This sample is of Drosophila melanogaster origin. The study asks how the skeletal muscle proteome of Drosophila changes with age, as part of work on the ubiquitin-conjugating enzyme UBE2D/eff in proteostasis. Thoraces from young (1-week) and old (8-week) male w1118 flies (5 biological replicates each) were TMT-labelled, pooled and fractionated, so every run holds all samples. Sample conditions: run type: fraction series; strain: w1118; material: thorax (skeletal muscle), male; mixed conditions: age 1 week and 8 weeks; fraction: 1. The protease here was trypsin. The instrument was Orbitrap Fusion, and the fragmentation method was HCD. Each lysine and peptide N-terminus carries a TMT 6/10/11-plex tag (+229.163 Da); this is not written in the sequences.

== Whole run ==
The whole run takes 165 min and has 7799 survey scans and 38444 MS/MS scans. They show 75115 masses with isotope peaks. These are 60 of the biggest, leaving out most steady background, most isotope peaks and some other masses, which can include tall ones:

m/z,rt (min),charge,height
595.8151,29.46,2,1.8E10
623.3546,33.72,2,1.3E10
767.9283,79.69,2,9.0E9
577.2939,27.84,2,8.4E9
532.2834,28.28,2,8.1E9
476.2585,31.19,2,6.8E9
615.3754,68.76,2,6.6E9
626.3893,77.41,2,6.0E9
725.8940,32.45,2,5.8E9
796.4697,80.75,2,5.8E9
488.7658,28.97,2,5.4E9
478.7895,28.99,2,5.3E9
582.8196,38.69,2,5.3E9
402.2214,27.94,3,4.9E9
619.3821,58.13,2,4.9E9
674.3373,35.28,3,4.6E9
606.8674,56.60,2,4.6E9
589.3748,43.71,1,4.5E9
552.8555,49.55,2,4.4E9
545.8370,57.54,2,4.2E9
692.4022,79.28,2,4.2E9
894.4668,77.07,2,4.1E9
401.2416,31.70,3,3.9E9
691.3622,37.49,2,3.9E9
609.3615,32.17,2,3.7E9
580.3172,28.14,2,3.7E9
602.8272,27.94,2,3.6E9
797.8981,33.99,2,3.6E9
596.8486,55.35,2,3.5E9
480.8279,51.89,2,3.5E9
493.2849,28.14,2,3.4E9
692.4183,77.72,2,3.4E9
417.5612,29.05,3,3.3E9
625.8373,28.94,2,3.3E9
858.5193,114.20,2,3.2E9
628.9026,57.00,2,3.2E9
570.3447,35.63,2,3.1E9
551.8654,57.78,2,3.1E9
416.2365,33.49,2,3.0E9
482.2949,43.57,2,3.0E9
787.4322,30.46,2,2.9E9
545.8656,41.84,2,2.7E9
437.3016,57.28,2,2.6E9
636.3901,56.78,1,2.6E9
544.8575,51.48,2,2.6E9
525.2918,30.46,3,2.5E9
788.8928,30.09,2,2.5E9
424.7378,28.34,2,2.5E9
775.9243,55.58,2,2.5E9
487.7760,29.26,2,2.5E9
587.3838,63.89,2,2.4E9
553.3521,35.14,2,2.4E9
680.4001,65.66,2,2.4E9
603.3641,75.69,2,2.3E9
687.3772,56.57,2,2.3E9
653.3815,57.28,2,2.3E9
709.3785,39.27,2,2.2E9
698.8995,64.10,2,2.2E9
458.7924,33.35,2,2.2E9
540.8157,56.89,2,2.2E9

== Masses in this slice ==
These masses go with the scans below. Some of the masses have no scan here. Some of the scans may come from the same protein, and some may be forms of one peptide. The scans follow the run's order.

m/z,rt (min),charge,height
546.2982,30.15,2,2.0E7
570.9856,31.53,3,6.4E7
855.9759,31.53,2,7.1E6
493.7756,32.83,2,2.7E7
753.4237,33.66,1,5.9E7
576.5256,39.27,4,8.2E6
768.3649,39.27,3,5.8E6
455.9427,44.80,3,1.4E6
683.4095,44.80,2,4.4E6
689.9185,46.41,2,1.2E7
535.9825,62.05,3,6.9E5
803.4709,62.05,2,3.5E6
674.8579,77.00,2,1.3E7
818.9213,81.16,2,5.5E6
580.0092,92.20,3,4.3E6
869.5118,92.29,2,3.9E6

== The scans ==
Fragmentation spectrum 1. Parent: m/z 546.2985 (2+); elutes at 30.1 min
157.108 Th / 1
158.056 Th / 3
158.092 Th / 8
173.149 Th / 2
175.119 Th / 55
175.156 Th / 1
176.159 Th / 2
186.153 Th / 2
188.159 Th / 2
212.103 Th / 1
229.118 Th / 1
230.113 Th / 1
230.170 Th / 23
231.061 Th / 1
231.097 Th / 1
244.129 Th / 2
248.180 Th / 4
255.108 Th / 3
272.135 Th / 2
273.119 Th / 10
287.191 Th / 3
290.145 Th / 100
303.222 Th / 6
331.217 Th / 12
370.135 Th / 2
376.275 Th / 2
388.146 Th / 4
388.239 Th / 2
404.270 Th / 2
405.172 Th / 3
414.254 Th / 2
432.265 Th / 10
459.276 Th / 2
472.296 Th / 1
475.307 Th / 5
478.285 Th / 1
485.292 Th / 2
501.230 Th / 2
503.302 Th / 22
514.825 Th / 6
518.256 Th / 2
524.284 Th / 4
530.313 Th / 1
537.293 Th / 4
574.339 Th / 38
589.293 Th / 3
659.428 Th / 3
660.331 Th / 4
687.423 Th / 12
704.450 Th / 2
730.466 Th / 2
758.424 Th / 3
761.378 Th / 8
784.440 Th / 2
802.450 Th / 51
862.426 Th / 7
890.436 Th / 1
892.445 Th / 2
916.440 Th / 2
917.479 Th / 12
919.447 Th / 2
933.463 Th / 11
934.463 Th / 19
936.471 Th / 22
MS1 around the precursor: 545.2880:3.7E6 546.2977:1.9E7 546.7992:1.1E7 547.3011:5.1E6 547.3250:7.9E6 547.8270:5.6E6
Explained peaks:
- y2, 290.15
- y1, 175.12
- b6, 802.45
- b4, 574.34
- tag ion, 230.17
- b3, 503.30
- b1, 331.22
- b5, 687.42
- b7, 917.48
- y2-NH3, 273.12
- b2, 432.27
- y7, 761.38
- y1-NH3, 158.09
- a1, 303.22
- a3, 475.31
- y6, 660.33
- y3-NH3, 388.15
- parent-H2O²⁺, 537.29
- y5, 589.29
- a5, 659.43
- y3, 405.17
- a2, 404.27
- internal TAA, 244.13
- b6-H2O, 784.44
- b3-H2O, 485.29
- b2-H2O, 414.25
- y4-NH3, 501.23
- y2-H2O, 272.14
- y4, 518.26
- internal DD, 231.06
- internal LD, 229.12
- y1-H2O, 157.11
Shortlist:
* TTAALDDR | 99%
From: Probable arginine--tRNA ligase, mitochondrial (ArgRS-m, Q8SXK2)

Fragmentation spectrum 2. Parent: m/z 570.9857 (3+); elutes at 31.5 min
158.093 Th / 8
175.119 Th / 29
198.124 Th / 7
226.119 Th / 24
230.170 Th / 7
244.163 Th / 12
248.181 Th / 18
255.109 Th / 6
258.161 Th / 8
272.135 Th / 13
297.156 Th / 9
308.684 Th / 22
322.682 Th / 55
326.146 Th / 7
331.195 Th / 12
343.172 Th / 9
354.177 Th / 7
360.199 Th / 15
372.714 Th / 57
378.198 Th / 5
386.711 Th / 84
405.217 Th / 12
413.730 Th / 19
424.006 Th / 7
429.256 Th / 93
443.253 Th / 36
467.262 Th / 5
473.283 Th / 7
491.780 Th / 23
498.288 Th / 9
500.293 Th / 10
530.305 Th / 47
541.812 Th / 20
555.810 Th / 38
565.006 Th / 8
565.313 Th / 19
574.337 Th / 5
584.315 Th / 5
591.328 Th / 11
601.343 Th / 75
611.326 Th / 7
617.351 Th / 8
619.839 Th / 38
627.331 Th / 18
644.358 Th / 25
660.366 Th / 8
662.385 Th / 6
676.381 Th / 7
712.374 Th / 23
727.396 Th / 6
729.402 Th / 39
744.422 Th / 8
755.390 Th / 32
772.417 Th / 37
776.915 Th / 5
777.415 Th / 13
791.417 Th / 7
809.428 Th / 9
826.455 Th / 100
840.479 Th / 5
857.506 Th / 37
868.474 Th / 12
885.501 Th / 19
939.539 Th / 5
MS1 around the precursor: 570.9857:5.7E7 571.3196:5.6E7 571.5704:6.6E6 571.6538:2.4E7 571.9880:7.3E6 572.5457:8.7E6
Explained peaks:
- y8, 826.46
- b4²⁺, 386.71
- y6, 601.34
- b3²⁺, 322.68
- y5, 530.31
- y7, 729.40
- b7²⁺, 555.81
- b9²⁺, 619.84
- b4, 772.42
- a5, 857.51
- b5²⁺, 443.25
- b4-NH3, 755.39
- y1, 175.12
- b3, 644.36
- internal PQ, 226.12
- y7-NH3, 712.37
- b6²⁺, 491.78
- parent-NH3³⁺, 565.31
- b5, 885.50
- y8²⁺, 413.73
- b3-NH3, 627.33
- y3, 360.20
- y2-NH3, 272.14
- b5-NH3, 868.47
- y8-NH3²⁺, 405.22
- b8²⁺, 591.33
- y8-NH3, 809.43
- b2-NH3, 498.29
- internal PQA, 297.16
- y3-NH3, 343.17
- a4, 744.42
- y1-NH3, 158.09
- b2²⁺, 258.16
- internal PQ-CO, 198.12
- b10²⁺, 676.38
- internal PQAG, 354.18
- y4, 473.28
- tag ion, 230.17
- b9-NH3²⁺, 611.33
- y9, 939.54
- y6-NH3, 584.32
- b4-NH3²⁺, 378.20
- internal QLPQ, 467.26
Shortlist:
* REEQLPQAGIANR | 99%
From: Apolipoprotein lipid transfer particle (Apoltp, Q7KTG2)

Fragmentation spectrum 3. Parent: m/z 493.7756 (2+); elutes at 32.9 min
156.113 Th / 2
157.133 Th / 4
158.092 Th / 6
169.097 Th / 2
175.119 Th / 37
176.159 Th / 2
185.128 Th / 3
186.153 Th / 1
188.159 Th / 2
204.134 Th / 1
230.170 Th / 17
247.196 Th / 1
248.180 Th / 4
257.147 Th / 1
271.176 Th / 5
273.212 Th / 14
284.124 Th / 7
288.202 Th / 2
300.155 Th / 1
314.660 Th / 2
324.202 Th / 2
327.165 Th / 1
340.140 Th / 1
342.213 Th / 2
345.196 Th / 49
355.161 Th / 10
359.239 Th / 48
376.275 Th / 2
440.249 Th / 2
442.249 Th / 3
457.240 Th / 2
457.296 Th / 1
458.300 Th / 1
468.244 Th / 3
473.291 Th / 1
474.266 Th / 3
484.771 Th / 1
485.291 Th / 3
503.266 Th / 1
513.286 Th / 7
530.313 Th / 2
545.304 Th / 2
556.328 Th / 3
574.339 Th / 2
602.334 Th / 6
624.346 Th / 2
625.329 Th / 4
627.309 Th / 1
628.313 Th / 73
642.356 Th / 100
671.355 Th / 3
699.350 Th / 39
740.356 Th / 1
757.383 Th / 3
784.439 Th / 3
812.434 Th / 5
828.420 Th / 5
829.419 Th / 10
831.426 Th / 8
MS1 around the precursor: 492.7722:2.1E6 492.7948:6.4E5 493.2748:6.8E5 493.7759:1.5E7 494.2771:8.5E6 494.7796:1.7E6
Explained peaks:
- y6, 642.36
- b4, 628.31
- b1, 345.20
- y3, 359.24
- b5, 699.35
- y1, 175.12
- tag ion, 230.17
- internal PADA, 355.16
- b3, 513.29
- internal PAD, 284.12
- y1-NH3, 158.09
- y2-NH3, 271.18
- b6, 812.43
- y6-NH3, 625.33
- internal AI-CO, 157.13
- b2, 442.25
- a5, 671.36
- internal PADAI, 468.24
- y4, 474.27
- a6, 784.44
- a3, 485.29
- internal AI, 185.13
- y3-NH3, 342.21
- y2, 288.20
- y4-NH3, 457.24
- y6-H2O, 624.35
- y5, 545.30
- internal PA, 169.10
- parent-H2O²⁺, 484.77
- internal DAI, 300.16
Shortlist:
* DPADAIR | 99%
From: Uncharacterized protein, isoform A (gh06087, Q86BM0)

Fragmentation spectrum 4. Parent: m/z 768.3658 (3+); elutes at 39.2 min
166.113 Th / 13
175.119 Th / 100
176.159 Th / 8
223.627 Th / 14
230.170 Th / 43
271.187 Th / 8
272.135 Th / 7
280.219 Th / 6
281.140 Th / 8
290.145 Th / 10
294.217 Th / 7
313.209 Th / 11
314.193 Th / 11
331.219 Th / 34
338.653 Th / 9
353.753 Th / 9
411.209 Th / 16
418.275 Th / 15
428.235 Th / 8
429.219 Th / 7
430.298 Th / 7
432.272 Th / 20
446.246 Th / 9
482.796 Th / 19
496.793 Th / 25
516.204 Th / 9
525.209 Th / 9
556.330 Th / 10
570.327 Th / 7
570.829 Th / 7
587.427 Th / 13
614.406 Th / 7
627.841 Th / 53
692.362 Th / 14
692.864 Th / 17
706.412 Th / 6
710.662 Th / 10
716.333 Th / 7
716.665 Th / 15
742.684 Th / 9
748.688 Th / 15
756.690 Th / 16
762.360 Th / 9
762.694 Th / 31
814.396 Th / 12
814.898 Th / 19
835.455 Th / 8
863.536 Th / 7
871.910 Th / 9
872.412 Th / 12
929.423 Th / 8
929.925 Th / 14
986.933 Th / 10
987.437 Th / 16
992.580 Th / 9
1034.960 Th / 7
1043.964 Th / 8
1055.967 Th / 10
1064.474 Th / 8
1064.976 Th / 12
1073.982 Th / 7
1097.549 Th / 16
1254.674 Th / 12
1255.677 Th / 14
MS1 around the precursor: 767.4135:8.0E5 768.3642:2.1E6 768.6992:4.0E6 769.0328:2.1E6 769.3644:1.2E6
Explained peaks:
- y1, 175.12
- b6²⁺, 627.84
- tag ion, 230.17
- y2, 331.22
- parent-NH3³⁺, 762.69
- b4²⁺, 496.79
- b3²⁺, 432.27
- b9²⁺ iso1, 814.90
- b7²⁺ iso1, 692.86
- b12²⁺ iso1, 987.44
- b6 iso1, 1255.68
- y3²⁺, 223.63
- b11²⁺ iso1, 929.93
- b7²⁺, 692.36
- y2²⁺, 166.11
- b1, 587.43
- b10²⁺ iso1, 872.41
- b9²⁺, 814.40
- b6, 1254.67
- b13²⁺, 1064.98
- y2-H2O, 313.21
- y2-NH3, 314.19
- b12²⁺, 986.93
- y5²⁺, 338.65
- y3, 446.25
- b4, 992.58
- y8-H2O²⁺, 516.20
- parent-H2O³⁺, 762.36
- y8²⁺, 525.21
- b10²⁺, 871.91
- b11²⁺, 929.42
- y3-H2O, 428.24
- y4²⁺, 281.14
- y3-NH3, 429.22
- b5²⁺ iso1, 570.83
- y4-H2O²⁺, 272.14
- b5²⁺, 570.33
- b3, 863.54
- b1²⁺, 294.22
Shortlist:
* KFEEFDEEDDDDRR | 99%
From: RE18101p (vir-1, Q8SZ36)

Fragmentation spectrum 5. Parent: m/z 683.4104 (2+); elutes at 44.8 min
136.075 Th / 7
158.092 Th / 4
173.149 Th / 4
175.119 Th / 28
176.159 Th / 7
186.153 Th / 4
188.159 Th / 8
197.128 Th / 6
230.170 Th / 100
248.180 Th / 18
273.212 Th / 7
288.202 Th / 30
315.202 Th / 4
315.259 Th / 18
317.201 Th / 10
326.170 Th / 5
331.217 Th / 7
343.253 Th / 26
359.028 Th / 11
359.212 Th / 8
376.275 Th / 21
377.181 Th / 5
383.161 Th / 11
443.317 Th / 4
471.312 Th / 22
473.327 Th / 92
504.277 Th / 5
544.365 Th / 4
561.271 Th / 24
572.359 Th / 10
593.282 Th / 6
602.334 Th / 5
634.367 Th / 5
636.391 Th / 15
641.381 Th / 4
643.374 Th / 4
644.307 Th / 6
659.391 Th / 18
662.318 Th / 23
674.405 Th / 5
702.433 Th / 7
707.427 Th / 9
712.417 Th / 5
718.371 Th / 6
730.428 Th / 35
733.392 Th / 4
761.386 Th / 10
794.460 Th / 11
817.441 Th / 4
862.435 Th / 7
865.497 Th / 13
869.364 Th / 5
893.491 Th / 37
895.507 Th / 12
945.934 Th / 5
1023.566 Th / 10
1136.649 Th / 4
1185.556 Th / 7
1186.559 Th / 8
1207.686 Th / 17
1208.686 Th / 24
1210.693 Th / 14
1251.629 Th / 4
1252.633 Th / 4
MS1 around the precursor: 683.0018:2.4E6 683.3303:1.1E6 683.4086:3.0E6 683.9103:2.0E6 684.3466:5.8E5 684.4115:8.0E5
Explained peaks:
- tag ion, 230.17
- y2, 473.33
- b6, 893.49
- b5, 730.43
- b1, 343.25
- b2, 471.31
- y1, 376.28
- a1, 315.26
- b4, 659.39
- y3, 636.39
- a6, 865.50
- y6, 895.51
- y5, 794.46
- b3, 572.36
- y7, 1023.57
- y4, 707.43
- a5, 702.43
- imm. Y, 136.08
- b5-H2O, 712.42
- parent-H2O²⁺, 674.41
- a2, 443.32
- b4-H2O, 641.38
- a3, 544.37
Shortlist:
* LQTSAYPK | 99%
From: Apolipoprotein lipid transfer particle (Apoltp, Q7KTG2)

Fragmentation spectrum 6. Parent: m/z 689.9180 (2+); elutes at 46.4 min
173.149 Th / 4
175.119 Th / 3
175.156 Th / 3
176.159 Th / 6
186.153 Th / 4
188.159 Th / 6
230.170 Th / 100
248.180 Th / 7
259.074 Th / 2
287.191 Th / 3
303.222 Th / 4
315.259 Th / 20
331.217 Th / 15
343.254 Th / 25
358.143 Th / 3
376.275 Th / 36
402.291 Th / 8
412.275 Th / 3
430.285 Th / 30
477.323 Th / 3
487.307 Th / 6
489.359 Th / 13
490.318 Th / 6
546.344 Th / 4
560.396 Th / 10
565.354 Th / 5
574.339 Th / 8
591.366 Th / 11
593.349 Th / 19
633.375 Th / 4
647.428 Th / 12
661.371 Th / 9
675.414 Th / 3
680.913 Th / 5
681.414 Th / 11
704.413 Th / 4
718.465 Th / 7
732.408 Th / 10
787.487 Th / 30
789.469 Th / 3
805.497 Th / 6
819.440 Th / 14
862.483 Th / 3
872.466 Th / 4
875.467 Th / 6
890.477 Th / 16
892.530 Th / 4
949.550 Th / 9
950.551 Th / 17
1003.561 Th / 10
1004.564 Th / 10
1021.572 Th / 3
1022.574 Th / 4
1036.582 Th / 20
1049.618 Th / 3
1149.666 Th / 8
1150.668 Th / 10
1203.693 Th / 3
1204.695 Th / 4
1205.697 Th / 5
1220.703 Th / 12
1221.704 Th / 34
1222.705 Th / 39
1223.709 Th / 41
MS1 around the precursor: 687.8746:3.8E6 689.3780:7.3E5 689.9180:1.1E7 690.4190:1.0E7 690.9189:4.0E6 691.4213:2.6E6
Explained peaks:
- tag ion, 230.17
- y1, 376.28
- b2, 430.29
- y6-H2O, 787.49
- b1, 343.25
- y9, 1036.58
- a1, 315.26
- b8, 890.48
- b7, 819.44
- y2, 489.36
- y4, 647.43
- b9 iso1, 1004.56
- y3, 560.40
- b9, 1003.56
- b6, 732.41
- b5, 661.37
- y8, 949.55
- b4, 574.34
- a2, 402.29
- y5, 718.47
- b3, 487.31
- y6, 805.50
- parent-H2O²⁺, 680.91
- a5, 633.38
- b8-H2O, 872.47
- y7, 892.53
- a4, 546.34
- a6, 704.41
- a8, 862.48
- b2-H2O, 412.28
Shortlist:
* LSGSSASALK | 99%
From: RE02759p (CG8243, Q8SWV3)

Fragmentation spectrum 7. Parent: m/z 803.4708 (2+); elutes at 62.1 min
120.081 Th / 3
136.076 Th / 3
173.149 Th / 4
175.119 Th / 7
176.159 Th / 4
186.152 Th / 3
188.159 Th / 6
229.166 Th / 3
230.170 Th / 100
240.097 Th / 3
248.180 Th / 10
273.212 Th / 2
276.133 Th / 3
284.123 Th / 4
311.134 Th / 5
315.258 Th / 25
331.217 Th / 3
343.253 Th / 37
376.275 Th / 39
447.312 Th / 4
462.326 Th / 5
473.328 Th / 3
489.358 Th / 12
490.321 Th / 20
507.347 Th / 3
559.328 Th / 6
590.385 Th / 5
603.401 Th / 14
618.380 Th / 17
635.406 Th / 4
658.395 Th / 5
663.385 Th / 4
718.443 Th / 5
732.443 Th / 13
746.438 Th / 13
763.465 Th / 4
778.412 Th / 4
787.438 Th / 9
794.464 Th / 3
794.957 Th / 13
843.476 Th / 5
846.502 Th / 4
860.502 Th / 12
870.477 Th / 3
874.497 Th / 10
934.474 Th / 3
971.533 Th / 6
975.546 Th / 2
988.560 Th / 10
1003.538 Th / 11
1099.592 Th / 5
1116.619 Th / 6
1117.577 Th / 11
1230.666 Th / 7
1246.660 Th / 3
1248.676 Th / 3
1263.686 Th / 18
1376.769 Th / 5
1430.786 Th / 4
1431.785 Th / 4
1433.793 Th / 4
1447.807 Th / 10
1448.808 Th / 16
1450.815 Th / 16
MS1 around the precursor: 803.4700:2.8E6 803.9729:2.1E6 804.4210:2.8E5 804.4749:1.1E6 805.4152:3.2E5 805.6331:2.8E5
Explained peaks:
- tag ion, 230.17
- y1, 376.28
- b1, 343.25
- a1, 315.26
- b2, 490.32
- y8, 1263.69
- b3, 618.38
- y3, 603.40
- b4, 746.44
- parent-NH3²⁺, 794.96
- y4, 732.44
- y5, 860.50
- y2, 489.36
- b7, 1117.58
- b6, 1003.54
- y6, 988.56
- b5, 874.50
- b8, 1230.67
- y6-NH3, 971.53
- y7, 1116.62
- a3, 590.39
- y5-NH3, 843.48
- a4, 718.44
- a2, 462.33
- a5, 846.50
- internal FQ, 276.13
- parent-H2O²⁺, 794.46
- imm. F, 120.08
- y8-NH3, 1246.66
- a6, 975.55
Shortlist:
* IFQQQENLK | 99%
From: Protein flightless-1 (fliI, Q24020)

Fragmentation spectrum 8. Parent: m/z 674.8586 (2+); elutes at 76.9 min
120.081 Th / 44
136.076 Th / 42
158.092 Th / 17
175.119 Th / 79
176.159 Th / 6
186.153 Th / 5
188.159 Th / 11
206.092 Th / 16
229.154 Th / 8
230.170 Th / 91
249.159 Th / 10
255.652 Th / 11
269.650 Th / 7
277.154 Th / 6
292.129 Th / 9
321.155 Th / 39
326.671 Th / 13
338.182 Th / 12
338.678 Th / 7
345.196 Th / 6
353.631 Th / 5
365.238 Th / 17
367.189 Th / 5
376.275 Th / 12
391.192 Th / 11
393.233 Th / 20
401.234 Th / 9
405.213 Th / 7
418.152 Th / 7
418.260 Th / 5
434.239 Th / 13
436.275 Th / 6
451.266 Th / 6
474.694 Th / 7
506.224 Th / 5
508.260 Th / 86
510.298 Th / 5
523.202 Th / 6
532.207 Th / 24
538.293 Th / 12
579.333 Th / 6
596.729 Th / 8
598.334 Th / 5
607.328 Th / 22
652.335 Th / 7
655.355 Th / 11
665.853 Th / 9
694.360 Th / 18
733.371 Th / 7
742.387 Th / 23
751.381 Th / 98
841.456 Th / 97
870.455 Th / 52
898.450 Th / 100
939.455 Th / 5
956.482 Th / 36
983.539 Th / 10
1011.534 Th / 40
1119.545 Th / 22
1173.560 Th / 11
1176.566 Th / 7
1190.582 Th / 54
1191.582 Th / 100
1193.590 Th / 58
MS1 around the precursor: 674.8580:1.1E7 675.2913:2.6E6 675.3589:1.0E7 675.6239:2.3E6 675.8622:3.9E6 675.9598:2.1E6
Explained peaks:
- b6, 898.45
- b5, 751.38
- y7, 841.46
- tag ion, 230.17
- b2, 508.26
- y1, 175.12
- a6, 870.46
- imm. F, 120.08
- imm. Y, 136.08
- b7, 1011.53
- y2-NH3, 321.16
- y8, 956.48
- y6, 742.39
- b3, 607.33
- b1, 393.23
- b4, 694.36
- y1-NH3, 158.09
- a1, 365.24
- y3-NH3, 434.24
- y2, 338.18
- y5, 655.36
- a7, 983.54
- internal LY-CO, 249.16
- internal SGF, 292.13
- parent-H2O²⁺, 665.85
- b5-H2O, 733.37
- internal SGFL, 405.21
- y3, 451.27
- internal LY, 277.15
- a3, 579.33
- y8-NH3, 939.46
- y4, 598.33
Shortlist:
* YDVSGFLYR | 99%
From: Apolipoprotein lipid transfer particle (Apoltp, Q7KTG2)

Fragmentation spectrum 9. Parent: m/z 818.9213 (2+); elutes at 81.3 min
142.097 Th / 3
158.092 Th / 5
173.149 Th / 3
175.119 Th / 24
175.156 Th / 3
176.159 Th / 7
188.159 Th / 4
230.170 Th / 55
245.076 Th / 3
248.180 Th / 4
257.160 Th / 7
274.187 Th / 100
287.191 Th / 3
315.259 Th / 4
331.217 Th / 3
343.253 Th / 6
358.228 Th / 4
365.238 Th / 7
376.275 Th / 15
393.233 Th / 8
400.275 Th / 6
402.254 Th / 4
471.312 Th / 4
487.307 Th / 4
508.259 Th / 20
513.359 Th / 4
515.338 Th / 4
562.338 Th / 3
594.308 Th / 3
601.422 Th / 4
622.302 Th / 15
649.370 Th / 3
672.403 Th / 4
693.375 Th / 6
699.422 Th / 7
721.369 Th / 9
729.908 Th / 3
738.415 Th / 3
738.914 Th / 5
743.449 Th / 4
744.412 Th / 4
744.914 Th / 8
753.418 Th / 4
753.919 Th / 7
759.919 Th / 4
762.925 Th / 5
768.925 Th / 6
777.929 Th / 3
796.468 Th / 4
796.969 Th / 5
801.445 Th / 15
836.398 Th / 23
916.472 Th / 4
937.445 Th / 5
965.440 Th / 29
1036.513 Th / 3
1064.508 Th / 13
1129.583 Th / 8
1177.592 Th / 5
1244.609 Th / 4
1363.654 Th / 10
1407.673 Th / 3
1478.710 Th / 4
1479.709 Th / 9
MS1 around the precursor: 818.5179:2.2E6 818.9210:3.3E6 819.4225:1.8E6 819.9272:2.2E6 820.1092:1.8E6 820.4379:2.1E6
Explained peaks:
- y2, 274.19
- tag ion, 230.17
- b6, 965.44
- y1, 175.12
- b5, 836.40
- b2, 508.26
- y7, 801.45
- b3, 622.30
- b7, 1064.51
- b10, 1363.65
- b4, 721.37
- b1, 393.23
- y10, 1129.58
- a1, 365.24
- y2-NH3, 257.16
- a4, 693.38
- b8, 1177.59
- a6, 937.45
- y1-NH3, 158.09
- y6, 672.40
- y11, 1244.61
- y8, 916.47
- a3, 594.31
- a7, 1036.51
- internal DE, 245.08
Shortlist:
* YDNVDEVLADVR | 99%
From: BcDNA.GH08385 (BcDNA.GH08385, Q9Y124)

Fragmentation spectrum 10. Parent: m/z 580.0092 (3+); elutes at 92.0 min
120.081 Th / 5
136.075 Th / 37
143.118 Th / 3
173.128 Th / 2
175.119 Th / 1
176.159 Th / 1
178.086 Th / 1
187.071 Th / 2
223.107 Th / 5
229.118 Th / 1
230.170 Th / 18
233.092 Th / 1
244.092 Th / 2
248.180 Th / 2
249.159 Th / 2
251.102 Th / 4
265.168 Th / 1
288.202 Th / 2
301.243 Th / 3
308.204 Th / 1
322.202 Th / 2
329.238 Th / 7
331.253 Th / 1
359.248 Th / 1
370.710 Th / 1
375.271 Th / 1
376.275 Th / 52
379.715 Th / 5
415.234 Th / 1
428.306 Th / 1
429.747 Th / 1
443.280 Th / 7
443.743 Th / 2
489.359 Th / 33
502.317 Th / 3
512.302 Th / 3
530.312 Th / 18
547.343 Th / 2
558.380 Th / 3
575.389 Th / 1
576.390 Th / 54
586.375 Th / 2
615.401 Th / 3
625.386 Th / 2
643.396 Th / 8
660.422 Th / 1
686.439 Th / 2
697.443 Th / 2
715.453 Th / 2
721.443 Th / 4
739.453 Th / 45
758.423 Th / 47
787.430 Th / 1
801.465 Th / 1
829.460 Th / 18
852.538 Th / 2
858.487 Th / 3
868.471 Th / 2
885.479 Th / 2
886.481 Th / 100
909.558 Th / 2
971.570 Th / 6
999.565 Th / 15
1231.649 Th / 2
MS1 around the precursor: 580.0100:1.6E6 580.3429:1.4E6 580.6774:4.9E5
Explained peaks:
- b7, 886.48
- y3, 576.39
- y1, 376.28
- b5, 758.42
- y4, 739.45
- imm. Y, 136.08
- y2, 489.36
- b6, 829.46
- b3, 530.31
- tag ion, 230.17
- b8, 999.57
- b4, 643.40
- b1, 329.24
- b2, 443.28
- a8, 971.57
- internal YS-CO, 223.11
- y4-H2O, 721.44
- internal YS, 251.10
- a4, 615.40
- a7, 858.49
- a3, 502.32
- b3-H2O, 512.30
- y3-H2O, 558.38
- a1, 301.24
- y6, 909.56
- b7-H2O, 868.47
- internal DAG, 244.09
- b10-H2O, 1231.65
- b4-H2O, 625.39
- y5, 852.54
- internal DA, 187.07
- a6, 801.47
- internal YS-H2O, 233.09
- internal LD, 229.12
- y1-NH3, 359.25
Shortlist:
* VNSLDAGIYSLK | 99%
From: Apolipoprotein lipid transfer particle (Apoltp, Q7KTG2)

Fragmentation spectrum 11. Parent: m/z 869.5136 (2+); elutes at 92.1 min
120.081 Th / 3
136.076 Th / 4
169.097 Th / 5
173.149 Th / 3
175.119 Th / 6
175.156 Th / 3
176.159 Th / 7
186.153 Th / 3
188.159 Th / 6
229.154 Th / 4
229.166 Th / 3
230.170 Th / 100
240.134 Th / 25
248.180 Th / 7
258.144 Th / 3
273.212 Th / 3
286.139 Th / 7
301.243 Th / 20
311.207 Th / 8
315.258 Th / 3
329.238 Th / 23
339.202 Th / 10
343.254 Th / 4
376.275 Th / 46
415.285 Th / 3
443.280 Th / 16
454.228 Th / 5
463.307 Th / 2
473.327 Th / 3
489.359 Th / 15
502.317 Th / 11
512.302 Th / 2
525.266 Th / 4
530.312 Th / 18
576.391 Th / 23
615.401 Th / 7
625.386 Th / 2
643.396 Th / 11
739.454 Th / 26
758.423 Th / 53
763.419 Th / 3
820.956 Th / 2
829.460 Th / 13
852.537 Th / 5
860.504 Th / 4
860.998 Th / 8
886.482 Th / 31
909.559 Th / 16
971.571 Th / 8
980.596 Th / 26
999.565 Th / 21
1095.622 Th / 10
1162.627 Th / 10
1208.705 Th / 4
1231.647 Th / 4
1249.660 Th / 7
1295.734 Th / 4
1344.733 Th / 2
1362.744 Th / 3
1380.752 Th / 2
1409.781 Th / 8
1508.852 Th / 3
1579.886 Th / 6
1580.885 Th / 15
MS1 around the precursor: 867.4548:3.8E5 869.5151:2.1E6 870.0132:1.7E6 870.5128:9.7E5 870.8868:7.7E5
The same neutral mass as scan 10, in a different charge state and at about the same time. The peaks in common include that scan's b7, b8, y1, y2, y3, y4, y5 and y6.
Explained peaks:
- tag ion, 230.17
- b5, 758.42
- y1, 376.28
- b7, 886.48
- y7, 980.60
- y4, 739.45
- b1, 329.24
- y3, 576.39
- b8, 999.57
- a1, 301.24
- b3, 530.31
- b2, 443.28
- y6, 909.56
- y2, 489.36
- b6, 829.46
- b4, 643.40
- a3, 502.32
- b9, 1162.63
- y8, 1095.62
- a8, 971.57
- parent-NH3²⁺, 861.00
- y11, 1409.78
- a4, 615.40
- b10, 1249.66
- y5, 852.54
- imm. Y, 136.08
- b10-H2O, 1231.65
- parent-H2O²⁺, 860.50
- y10, 1295.73
- y9, 1208.71
- b11, 1362.74
- a2, 415.29
- b11-H2O, 1344.73
- b4-H2O, 625.39
- b3-H2O, 512.30
Shortlist:
* VNSLDAGIYSLK | 99%
From: Apolipoprotein lipid transfer particle (Apoltp, Q7KTG2)

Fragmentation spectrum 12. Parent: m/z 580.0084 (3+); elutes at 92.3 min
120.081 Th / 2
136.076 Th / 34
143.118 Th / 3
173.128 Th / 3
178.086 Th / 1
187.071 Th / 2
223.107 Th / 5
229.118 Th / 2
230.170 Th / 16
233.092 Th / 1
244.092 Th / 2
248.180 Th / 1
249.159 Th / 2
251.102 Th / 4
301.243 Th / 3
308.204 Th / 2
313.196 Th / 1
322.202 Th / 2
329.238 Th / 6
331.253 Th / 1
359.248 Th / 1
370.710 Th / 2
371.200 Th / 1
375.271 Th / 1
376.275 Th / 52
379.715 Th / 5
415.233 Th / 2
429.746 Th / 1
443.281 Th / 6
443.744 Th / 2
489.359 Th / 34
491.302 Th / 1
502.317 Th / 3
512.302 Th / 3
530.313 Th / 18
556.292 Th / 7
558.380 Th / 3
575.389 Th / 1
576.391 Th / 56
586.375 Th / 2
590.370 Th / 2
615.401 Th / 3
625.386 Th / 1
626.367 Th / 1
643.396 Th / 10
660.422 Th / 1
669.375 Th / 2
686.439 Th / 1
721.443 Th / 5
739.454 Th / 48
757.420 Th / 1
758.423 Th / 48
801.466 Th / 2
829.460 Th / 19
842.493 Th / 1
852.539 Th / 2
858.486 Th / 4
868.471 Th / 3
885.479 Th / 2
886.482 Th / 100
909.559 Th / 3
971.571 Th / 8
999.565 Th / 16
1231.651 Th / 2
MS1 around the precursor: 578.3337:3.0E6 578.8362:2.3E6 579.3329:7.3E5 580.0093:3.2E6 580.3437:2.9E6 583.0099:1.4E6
Same precursor as scan 10 and at about the same time. Recurring here: that scan's b7, b8, y1, y2, y3, y4, y5 and y6.
Explained peaks:
- b7, 886.48
- y3, 576.39
- y1, 376.28
- b5, 758.42
- y4, 739.45
- imm. Y, 136.08
- y2, 489.36
- b6, 829.46
- b3, 530.31
- tag ion, 230.17
- b8, 999.57
- b4, 643.40
- a8, 971.57
- b2, 443.28
- b1, 329.24
- y4-H2O, 721.44
- internal YS-CO, 223.11
- internal YS, 251.10
- a7, 858.49
- b3-H2O, 512.30
- a3, 502.32
- a4, 615.40
- a1, 301.24
- y3-H2O, 558.38
- b7-H2O, 868.47
- y6, 909.56
- internal DAG, 244.09
- y5, 852.54
- internal DA, 187.07
- a6, 801.47
- b10-H2O, 1231.65
- internal LD, 229.12
- b4-H2O, 625.39
- b4-NH3, 626.37
- internal YS-H2O, 233.09
- y1-NH3, 359.25
Shortlist:
* VNSLDAGIYSLK | 99%
From: Apolipoprotein lipid transfer particle (Apoltp, Q7KTG2)

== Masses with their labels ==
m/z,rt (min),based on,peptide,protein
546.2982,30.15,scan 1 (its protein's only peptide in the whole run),TTAALDDR,ArgRS-m (rests on one peptide)
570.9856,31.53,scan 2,REEQLPQAGIANR,Apoltp
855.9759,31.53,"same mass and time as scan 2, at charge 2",REEQLPQAGIANR,Apoltp
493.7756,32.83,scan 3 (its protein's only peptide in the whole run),DPADAIR,"Uncharacterized protein, isoform A (Q86BM0) (rests on one peptide)"
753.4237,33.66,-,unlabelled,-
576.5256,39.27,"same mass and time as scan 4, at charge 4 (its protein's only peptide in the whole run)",KFEEFDEEDDDDRR,vir-1 (rests on one peptide)
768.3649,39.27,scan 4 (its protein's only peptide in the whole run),KFEEFDEEDDDDRR,vir-1 (rests on one peptide)
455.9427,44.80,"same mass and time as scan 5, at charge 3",LQTSAYPK,Apoltp
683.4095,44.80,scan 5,LQTSAYPK,Apoltp
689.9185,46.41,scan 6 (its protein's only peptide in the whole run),LSGSSASALK,RE02759p (Q8SWV3) (rests on one peptide)
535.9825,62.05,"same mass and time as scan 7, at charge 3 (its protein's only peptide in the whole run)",IFQQQENLK,fliI (rests on one peptide)
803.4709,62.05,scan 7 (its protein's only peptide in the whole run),IFQQQENLK,fliI (rests on one peptide)
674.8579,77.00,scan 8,YDVSGFLYR,Apoltp
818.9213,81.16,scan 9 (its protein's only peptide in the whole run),YDNVDEVLADVR,BcDNA.GH08385 (Q9Y124) (rests on one peptide)
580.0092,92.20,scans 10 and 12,VNSLDAGIYSLK,Apoltp
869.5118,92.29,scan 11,VNSLDAGIYSLK,Apoltp

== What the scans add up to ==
- Scans 2, 5, 8, 10, 11 and 12: 4 peptides of Apolipoprotein lipid transfer particle (Apoltp, Q7KTG2). These scans cover residues 1015-1027, 1283-1290, 1676-1687 and 2365-2373 of its 4333 residues.